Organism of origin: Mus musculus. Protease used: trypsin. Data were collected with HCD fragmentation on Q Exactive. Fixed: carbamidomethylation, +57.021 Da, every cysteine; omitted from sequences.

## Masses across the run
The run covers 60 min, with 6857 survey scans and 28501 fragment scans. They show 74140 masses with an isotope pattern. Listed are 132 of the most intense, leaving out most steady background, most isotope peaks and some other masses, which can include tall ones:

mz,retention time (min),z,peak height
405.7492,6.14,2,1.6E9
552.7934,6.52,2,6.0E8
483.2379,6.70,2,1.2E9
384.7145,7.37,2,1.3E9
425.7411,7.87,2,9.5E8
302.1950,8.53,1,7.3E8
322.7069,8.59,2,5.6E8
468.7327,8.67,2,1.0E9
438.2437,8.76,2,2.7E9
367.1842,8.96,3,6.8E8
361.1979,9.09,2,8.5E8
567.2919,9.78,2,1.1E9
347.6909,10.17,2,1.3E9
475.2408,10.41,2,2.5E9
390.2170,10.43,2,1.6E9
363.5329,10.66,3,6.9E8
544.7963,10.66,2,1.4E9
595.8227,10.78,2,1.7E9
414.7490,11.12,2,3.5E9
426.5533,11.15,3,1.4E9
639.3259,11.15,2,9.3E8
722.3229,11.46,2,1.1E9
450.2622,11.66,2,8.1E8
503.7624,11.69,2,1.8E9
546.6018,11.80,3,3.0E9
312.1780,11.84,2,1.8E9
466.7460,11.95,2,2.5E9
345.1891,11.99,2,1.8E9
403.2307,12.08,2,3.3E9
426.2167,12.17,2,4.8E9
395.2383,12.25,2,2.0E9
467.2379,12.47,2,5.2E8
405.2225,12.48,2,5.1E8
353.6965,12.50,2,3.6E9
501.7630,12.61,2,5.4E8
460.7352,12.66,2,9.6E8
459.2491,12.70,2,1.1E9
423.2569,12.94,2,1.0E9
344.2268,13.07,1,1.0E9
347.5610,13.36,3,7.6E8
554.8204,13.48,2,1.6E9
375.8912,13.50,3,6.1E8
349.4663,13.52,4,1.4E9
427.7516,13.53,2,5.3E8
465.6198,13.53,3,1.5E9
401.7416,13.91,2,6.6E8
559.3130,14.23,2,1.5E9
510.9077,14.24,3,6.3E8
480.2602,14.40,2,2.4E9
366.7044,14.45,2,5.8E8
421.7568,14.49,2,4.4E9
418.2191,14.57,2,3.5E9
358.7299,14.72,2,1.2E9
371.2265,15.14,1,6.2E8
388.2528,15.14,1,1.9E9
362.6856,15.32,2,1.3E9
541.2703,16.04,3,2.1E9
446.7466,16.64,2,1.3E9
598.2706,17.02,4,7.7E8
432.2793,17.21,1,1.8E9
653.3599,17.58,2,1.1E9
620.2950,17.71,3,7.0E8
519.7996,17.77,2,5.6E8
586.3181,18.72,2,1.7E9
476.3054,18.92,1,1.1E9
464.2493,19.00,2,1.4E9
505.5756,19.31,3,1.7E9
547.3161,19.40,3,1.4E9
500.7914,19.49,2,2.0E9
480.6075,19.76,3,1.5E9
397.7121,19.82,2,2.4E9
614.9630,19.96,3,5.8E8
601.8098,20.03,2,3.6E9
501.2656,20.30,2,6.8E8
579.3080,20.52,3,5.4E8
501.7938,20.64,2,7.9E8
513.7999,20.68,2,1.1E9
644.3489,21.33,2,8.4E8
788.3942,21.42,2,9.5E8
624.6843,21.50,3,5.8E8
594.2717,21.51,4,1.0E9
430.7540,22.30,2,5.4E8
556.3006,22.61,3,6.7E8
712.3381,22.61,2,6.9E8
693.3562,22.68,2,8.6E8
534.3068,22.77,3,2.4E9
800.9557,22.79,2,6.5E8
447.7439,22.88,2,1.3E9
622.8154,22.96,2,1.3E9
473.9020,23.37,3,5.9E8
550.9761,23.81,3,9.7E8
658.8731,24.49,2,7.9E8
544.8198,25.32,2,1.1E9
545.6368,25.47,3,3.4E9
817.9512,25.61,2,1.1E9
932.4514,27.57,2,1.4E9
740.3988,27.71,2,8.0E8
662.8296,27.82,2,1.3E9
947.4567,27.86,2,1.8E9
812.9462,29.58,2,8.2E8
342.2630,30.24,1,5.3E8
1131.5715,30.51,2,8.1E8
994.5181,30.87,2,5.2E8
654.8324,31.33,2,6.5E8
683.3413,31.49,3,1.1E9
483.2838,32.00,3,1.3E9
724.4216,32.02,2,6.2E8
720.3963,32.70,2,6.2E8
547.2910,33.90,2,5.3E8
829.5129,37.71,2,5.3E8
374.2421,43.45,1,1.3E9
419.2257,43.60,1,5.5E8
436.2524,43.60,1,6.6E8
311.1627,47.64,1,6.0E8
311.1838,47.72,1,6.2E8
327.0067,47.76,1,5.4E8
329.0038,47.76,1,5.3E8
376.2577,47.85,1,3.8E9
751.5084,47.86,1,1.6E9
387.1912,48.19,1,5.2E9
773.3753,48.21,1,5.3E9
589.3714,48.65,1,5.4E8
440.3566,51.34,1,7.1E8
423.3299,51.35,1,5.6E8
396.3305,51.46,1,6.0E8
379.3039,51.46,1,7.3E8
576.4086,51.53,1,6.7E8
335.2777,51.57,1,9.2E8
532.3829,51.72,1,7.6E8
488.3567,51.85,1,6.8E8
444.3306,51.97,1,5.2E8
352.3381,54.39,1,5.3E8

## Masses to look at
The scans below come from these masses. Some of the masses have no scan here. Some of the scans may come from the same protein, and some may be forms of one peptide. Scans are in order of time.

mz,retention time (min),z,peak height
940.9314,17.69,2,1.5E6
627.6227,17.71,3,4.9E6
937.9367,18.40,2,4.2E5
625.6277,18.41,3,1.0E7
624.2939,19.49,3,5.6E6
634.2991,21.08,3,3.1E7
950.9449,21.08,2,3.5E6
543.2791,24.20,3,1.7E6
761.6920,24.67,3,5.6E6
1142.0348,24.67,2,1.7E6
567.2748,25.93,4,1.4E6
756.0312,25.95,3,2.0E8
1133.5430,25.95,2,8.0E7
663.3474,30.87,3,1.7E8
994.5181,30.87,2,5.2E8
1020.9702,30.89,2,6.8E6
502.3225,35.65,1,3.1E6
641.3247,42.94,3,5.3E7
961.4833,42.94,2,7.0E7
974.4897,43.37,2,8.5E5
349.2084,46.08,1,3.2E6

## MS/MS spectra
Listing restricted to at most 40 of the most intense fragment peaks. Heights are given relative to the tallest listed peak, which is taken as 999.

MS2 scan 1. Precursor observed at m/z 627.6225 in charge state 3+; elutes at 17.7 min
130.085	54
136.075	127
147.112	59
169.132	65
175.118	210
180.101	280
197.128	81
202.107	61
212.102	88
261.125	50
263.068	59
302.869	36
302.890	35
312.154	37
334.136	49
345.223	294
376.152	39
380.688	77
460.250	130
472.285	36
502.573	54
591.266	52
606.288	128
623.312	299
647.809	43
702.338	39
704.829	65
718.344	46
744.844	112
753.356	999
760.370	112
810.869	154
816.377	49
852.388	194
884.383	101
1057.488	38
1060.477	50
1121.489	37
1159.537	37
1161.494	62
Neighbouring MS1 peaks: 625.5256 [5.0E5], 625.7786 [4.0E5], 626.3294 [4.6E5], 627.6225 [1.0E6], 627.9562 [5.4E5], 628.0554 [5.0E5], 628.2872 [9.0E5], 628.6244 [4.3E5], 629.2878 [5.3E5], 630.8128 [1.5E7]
Marked peaks: 753.36: y13++; 623.31: y5; 345.22: y3; 175.12: y1; 852.39: y15-CH4SO++; 810.87: y14++; 460.25: y4; 606.29: y5-NH3; 136.08: immonium Y; 744.84: y13-NH3++; 760.37: y6; 884.38: y15++; 212.10: internal PN; 197.13: b2-CH4SO; 380.69: y6++; 704.83: y12++; 263.07: internal M[Oxidation]D; 502.57: y13+++; 591.27: y10++; 261.13: b2; 647.81: y11++; 376.15: b3; 1057.49: b10-CH4SO; 1121.49: b10; 312.15: b3-CH4SO
Peptide call: IM[Oxidation]DPNIVGNEHYDVAR with a sodium ion in place of a proton (+21.982 Da) (unlocalised) [0.90]
Source protein: ATP synthase F(1) complex catalytic subunit beta, mitochondrial (Atp5f1b, P56480)

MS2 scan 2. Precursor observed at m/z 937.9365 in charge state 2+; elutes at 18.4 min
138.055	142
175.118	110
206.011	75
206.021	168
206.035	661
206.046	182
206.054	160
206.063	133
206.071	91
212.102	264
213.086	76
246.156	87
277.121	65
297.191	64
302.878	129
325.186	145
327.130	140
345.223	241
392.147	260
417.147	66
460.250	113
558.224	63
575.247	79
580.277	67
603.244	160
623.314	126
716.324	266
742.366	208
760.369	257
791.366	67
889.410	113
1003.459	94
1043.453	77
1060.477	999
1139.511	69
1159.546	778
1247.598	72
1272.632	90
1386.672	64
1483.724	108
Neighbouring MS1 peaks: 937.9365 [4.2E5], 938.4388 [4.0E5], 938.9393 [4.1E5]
Relative to scan 1, this peptide measures about 5.99 Da lighter. The peaks in common include scan 1's y1, y3, y4, y5 and y6.
Marked peaks: 1060.48: y9; 1159.55: y10; 716.32: b6; 212.10: internal PN; 392.15: b3; 760.37: y6; 345.22: y3; 742.37: y13++; 603.24: b5; 325.19: internal PNI; 327.13: internal DPN; 623.31: y5; 889.41: y7; 460.25: y4; 175.12: y1; 1483.72: y13; 1003.46: y8; 1272.63: y11; 246.16: y2; 575.25: a5; 1043.45: y9-NH3; 213.09: internal DP; 791.37: y14-NH3++; 580.28: y10++; 277.12: b2; 1386.67: y12
Peptide call: IM[Dioxidation]DPNIVGNEHYDVAR [0.90]
Source protein: ATP synthase F(1) complex catalytic subunit beta, mitochondrial (Atp5f1b, P56480)

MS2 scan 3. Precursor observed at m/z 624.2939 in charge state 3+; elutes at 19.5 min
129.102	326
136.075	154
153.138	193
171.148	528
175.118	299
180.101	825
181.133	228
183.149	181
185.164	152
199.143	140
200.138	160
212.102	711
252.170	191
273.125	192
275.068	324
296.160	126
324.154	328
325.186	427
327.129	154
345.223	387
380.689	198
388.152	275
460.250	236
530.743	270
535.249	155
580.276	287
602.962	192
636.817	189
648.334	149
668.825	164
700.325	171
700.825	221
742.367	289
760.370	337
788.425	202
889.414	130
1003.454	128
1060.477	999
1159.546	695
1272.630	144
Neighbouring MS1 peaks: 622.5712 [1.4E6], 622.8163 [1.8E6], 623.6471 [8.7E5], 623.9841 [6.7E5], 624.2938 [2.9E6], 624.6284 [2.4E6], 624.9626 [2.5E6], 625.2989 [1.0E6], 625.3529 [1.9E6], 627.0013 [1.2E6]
Against scan 2, the neutral mass is about 4.00 Da lighter. The peaks in common include scan 2's y6, y7, y8, y9, y10, y10++, y11 and y13++. Moved by the same mass: scan 2's b2 to 273.13, b3 to 388.15.
Marked peaks: 1060.48: y9; 212.10: internal PN; 1159.55: y10; 325.19: internal PNI; 345.22: y3; 760.37: y6; 175.12: y1; 742.37: y13++; 580.28: y10++; 388.15: b3; 530.74: y9++; 460.25: y4; 380.69: y6++; 273.13: b2; 636.82: y11++; 136.08: immonium Y; 327.13: internal DPN; 1272.63: y11; 889.41: y7; 1003.45: y8
Peptide call: [Formyl]-IMDPNIVGNEHYDVAR [0.85]
Source protein: ATP synthase F(1) complex catalytic subunit beta, mitochondrial (Atp5f1b, P56480)

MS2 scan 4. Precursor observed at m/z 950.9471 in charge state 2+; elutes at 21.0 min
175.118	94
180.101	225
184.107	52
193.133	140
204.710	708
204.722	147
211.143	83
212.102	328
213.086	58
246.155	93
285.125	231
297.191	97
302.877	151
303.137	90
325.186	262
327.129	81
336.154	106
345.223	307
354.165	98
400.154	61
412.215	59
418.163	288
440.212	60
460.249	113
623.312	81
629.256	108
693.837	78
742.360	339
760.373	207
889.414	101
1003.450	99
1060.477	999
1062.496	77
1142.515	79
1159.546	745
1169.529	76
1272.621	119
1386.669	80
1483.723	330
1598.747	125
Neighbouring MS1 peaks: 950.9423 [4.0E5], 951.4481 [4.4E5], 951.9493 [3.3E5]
Against scan 1, the neutral mass is about 20.03 Da heavier. The peaks in common include scan 1's y1, y3, y4, y5 and y6.
Marked peaks: 1060.48: y9; 1159.55: y10; 742.36: y13++; 1483.72: y13; 212.10: internal PN; 345.22: y3; 418.16: b3; 325.19: internal PNI; 285.13: b2-H2O; 760.37: y6; 1598.75: y14; 1272.62: y11; 460.25: y4; 629.26: b5; 889.41: y7; 1003.45: y8; 354.17: b3-CH4SO; 175.12: y1; 246.16: y2; 303.14: b2; 327.13: internal DPN; 623.31: y5; 1386.67: y12; 1142.52: y10-NH3; 693.84: y12++; 400.15: b3-H2O; 440.21: internal DPNI; 213.09: internal DP; 184.11: internal PN-CO
Peptide call: [Acetyl]-IM[Oxidation]DPNIVGNEHYDVAR [0.85]
Source protein: ATP synthase F(1) complex catalytic subunit beta, mitochondrial (Atp5f1b, P56480)

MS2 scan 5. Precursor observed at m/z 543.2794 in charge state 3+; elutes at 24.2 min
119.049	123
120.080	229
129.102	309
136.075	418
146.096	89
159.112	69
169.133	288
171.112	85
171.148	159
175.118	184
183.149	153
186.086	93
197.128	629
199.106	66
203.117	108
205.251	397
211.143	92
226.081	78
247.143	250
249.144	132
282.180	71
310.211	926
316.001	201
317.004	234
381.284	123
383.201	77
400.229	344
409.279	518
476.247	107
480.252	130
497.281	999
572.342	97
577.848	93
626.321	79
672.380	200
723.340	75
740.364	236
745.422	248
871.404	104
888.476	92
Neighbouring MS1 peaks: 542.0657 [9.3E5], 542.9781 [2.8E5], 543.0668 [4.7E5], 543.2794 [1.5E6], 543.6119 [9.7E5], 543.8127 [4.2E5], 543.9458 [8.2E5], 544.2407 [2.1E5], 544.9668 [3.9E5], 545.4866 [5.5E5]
Marked peaks: 497.28: y5; 310.21: b3; 197.13: b2; 409.28: b4; 136.08: immonium Y; 400.23: y4; 169.13: a2; 740.36: y7; 175.12: y1; 249.14: y5++; 480.25: y5-NH3; 381.28: a4; 871.40: y8; 572.34: b5; 186.09: internal GQ; 626.32: y6; 383.20: y4-NH3; 723.34: y7-NH3
Peptide call: [Delta:H(2)C(2)]-VALVYGQMNEPPGAR [0.90]
Source protein: ATP synthase F(1) complex catalytic subunit beta, mitochondrial (Atp5f1b, P56480)

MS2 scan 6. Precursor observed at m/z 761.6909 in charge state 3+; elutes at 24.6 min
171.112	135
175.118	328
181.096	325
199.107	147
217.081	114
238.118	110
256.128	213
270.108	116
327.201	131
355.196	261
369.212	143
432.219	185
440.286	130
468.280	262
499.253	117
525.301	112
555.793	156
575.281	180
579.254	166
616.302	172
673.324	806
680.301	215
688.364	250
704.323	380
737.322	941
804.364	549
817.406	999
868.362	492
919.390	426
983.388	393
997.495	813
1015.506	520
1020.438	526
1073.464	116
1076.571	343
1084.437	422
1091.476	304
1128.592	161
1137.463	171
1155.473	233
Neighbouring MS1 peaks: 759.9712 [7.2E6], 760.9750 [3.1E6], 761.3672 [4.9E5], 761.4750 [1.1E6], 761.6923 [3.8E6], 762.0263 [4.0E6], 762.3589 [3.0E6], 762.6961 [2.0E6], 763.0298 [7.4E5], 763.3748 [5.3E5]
Marked peaks: 817.41: b8; 737.32: y6; 997.50: b10-H2O; 673.32: y6-CH4SO; 804.36: y7-CH4SO; 1020.44: y9-CH4SO; 1015.51: b10; 868.36: y7; 919.39: y8-CH4SO; 1084.44: y9; 983.39: y8; 175.12: y1; 181.10: internal PT-H2O; 1091.48: y10-CH4SO; 468.28: b5; 355.20: internal PSAV; 688.36: b7; 1155.47: y10; 680.30: y5; 256.13: internal PSA; 432.22: y3; 575.28: internal PSAVGY; 616.30: y5-CH4SO; 1137.46: y10-H2O; 579.25: y4; 1128.59: b11; 199.11: internal PT; 369.21: b4; 171.11: internal AV; 440.29: a5; 217.08: internal TD; 525.30: b6; 238.12: internal PSA-H2O
Peptide call: IPSAVGYQ[Deamidated]PTLATDMGTM[Oxidation]QER [0.98]
Source protein: ATP synthase F(1) complex catalytic subunit beta, mitochondrial (Atp5f1b, P56480)

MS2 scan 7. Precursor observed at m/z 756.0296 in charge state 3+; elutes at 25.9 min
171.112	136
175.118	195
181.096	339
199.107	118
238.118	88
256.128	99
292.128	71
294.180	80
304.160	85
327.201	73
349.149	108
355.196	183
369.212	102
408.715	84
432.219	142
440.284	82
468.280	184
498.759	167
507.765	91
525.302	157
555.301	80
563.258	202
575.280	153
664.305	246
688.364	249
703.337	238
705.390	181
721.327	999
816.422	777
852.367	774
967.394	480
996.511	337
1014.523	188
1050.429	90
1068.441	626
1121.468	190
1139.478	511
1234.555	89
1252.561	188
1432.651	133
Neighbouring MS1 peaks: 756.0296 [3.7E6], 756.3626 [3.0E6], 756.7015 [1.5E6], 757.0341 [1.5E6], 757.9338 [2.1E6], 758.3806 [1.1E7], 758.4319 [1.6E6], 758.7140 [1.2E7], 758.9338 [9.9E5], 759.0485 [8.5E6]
Against scan 6, the neutral mass is about 16.98 Da lighter. Shared peaks include scan 6's b4, b5, b6, b7, y1 and y3.
Marked peaks: 721.33: y6; 816.42: b8; 852.37: y7; 1068.44: y9; 1139.48: y10; 967.39: y8; 181.10: internal PT-H2O; 996.51: b10-H2O; 688.36: b7; 664.31: y5; 563.26: y4; 175.12: y1; 1121.47: y10-H2O; 1014.52: b10; 1252.56: y11; 468.28: b5; 355.20: internal PSAV; 525.30: b6; 575.28: internal PSAVGY; 432.22: y3; 171.11: internal AV; 1432.65: y13-H2O; 199.11: internal PT; 349.15: internal GYQ; 369.21: b4; 256.13: internal PSA; 1050.43: y9-H2O; 1234.56: y11-H2O; 238.12: internal PSA-H2O; 304.16: y2; 440.28: a5; 292.13: internal YQ
Peptide call: IPSAVGYQPTLATDMGTMQER [0.98]
Source protein: ATP synthase F(1) complex catalytic subunit beta, mitochondrial (Atp5f1b, P56480)

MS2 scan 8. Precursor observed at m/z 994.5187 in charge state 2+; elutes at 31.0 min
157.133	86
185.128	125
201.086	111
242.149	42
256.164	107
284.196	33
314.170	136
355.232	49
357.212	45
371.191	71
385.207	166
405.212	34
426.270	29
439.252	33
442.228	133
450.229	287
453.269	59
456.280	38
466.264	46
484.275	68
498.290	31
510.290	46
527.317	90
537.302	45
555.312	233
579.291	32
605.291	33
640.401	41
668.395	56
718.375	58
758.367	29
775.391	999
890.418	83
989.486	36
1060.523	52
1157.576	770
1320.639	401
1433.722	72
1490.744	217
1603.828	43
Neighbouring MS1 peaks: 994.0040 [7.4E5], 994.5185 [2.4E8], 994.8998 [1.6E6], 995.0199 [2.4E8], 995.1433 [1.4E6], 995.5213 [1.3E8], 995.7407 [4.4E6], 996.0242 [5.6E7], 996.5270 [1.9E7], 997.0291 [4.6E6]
Marked peaks: 775.39: y7; 1157.58: y11; 1320.64: y12; 450.23: y4; 555.31: b6; 1490.74: y14; 385.21: b4; 314.17: internal IAE; 185.13: b2; 201.09: internal AE; 256.16: b3; 527.32: a6; 157.13: a2; 890.42: y8; 1433.72: y13; 371.19: internal AELG; 668.40: b7; 1060.52: y10; 357.21: a4; 537.30: b6-H2O; 1603.83: y15; 640.40: a7; 989.49: y9; 284.20: internal LGI; 579.29: y11++; 498.29: b5; 758.37: y7-NH3
Peptide call: AIAELGIYPAVDPLDSTSR [0.99]
Source protein: ATP synthase F(1) complex catalytic subunit beta, mitochondrial (Atp5f1b, P56480)

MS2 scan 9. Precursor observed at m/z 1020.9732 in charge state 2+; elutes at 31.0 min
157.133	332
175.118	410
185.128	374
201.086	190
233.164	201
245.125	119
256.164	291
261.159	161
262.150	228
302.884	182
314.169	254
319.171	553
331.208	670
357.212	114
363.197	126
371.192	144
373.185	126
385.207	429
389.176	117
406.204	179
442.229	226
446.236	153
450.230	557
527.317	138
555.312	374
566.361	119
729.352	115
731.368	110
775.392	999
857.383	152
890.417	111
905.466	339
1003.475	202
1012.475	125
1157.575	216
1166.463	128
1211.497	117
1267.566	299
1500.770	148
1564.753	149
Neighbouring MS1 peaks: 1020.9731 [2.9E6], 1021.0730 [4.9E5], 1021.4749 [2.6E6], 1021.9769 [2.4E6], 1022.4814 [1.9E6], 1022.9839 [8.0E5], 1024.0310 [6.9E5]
Marked peaks: -
Peptide call: no confident match

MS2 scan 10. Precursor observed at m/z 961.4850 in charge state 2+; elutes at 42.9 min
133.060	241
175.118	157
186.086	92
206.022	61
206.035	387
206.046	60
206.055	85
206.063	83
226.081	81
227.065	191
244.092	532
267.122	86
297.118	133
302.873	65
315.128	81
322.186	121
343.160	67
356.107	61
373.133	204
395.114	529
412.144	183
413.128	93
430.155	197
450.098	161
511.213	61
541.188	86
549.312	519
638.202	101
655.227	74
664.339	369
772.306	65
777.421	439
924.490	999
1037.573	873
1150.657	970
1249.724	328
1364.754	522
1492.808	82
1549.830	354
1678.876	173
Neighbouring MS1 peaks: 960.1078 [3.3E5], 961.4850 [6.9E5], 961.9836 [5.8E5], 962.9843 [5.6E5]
Marked peaks: 924.49: y7; 1150.66: y9; 1037.57: y8; 244.09: b2; 1364.75: y11; 549.31: y4; 777.42: y6; 664.34: y5; 1549.83: y13; 1249.72: y10; 373.13: b3; 430.16: b4; 227.07: b2-NH3; 412.14: b4-H2O; 1678.88: y14; 175.12: y1; 297.12: internal QEG-H2O; 322.19: y2; 413.13: b4-NH3; 186.09: internal GQ; 541.19: b5-NH3; 1492.81: y12; 315.13: internal QEG; 226.08: b2-H2O; 655.23: b6-H2O; 343.16: internal QDV; 772.31: b7; 356.11: b3-NH3
Peptide call: DQEGQDVLLFIDNIFR [0.99]
Source protein: ATP synthase F(1) complex catalytic subunit beta, mitochondrial (Atp5f1b, P56480)

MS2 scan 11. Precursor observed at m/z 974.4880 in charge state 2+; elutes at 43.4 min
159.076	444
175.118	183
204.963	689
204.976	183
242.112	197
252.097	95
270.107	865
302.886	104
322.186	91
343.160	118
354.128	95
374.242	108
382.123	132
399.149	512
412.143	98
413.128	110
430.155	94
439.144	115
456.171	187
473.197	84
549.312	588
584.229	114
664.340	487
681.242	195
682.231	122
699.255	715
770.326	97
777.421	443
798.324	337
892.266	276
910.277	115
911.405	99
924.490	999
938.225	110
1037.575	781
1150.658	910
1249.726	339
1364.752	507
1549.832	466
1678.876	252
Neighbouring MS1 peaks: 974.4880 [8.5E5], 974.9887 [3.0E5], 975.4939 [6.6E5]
Compared with scan 10, the neutral mass is about 26.01 Da heavier. The peaks in common include scan 10's y6, y7, y8, y9, y10, y11, y13 and y14. Moved by the same mass: scan 10's b3 to 399.15, b4 to 456.17, b7 to 798.32.
Marked peaks: 924.49: y7; 1150.66: y9; 270.11: b2; 1037.58: y8; 699.26: b6; 549.31: y4; 399.15: b3; 1364.75: y11; 664.34: y5; 1549.83: y13; 777.42: y6; 1249.73: y10; 798.32: b7; 1678.88: y14; 242.11: a2; 681.24: b6-H2O; 456.17: b4; 175.12: y1; 382.12: b3-NH3; 682.23: b6-NH3; 343.16: internal QDV; 439.14: b4-NH3; 584.23: b5; 374.24: internal LLF; 911.41: b8; 770.33: a7; 252.10: b2-H2O; 430.16: internal EGQD; 322.19: y2
Peptide call: [Delta:H(2)C(2)]-DQEGQDVLLFIDNIFR [0.80]
Source protein: ATP synthase F(1) complex catalytic subunit beta, mitochondrial (Atp5f1b, P56480), if the peptide is right

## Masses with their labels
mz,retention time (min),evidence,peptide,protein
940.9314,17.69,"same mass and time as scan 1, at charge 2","IM[Oxidation]DPNIVGNEHYDVAR, carrying a sodium ion in place of a proton (+21.982 Da) at an undetermined site",Atp5f1b
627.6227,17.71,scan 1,IM[Oxidation]DPNIVGNEHYDVAR with a sodium ion in place of a proton (+21.982 Da); the site is not settled,Atp5f1b
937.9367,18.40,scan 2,IM[Dioxidation]DPNIVGNEHYDVAR,Atp5f1b
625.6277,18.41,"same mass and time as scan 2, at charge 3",IM[Dioxidation]DPNIVGNEHYDVAR,Atp5f1b
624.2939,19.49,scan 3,[Formyl]-IMDPNIVGNEHYDVAR,Atp5f1b
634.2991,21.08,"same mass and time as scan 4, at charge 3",[Acetyl]-IM[Oxidation]DPNIVGNEHYDVAR,Atp5f1b
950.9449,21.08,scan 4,[Acetyl]-IM[Oxidation]DPNIVGNEHYDVAR,Atp5f1b
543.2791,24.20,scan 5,[Delta:H(2)C(2)]-VALVYGQMNEPPGAR,Atp5f1b
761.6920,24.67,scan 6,IPSAVGYQ[Deamidated]PTLATDMGTM[Oxidation]QER,Atp5f1b
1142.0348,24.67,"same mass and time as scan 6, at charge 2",IPSAVGYQ[Deamidated]PTLATDMGTM[Oxidation]QER,Atp5f1b
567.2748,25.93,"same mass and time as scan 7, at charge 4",IPSAVGYQPTLATDMGTMQER,Atp5f1b
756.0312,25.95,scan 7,IPSAVGYQPTLATDMGTMQER,Atp5f1b
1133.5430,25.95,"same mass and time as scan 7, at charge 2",IPSAVGYQPTLATDMGTMQER,Atp5f1b
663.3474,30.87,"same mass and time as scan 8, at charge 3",AIAELGIYPAVDPLDSTSR,Atp5f1b
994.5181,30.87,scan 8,AIAELGIYPAVDPLDSTSR,Atp5f1b
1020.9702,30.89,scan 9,no label,-
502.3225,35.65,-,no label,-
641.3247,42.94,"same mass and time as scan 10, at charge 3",DQEGQDVLLFIDNIFR,Atp5f1b
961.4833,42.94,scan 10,DQEGQDVLLFIDNIFR,Atp5f1b
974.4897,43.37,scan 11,[Delta:H(2)C(2)]-DQEGQDVLLFIDNIFR (uncertain),"Atp5f1b, if the peptide is right"
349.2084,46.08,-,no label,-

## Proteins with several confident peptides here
- Scans 1, 2, 3, 4, 5, 6, 7, 8 and 10: 5 peptides of ATP synthase F(1) complex catalytic subunit beta, mitochondrial (Atp5f1b, P56480). These scans cover residues 265-279, 295-310, 325-345 and 388-422 of its 529 residues. Scan 11 may belong here too.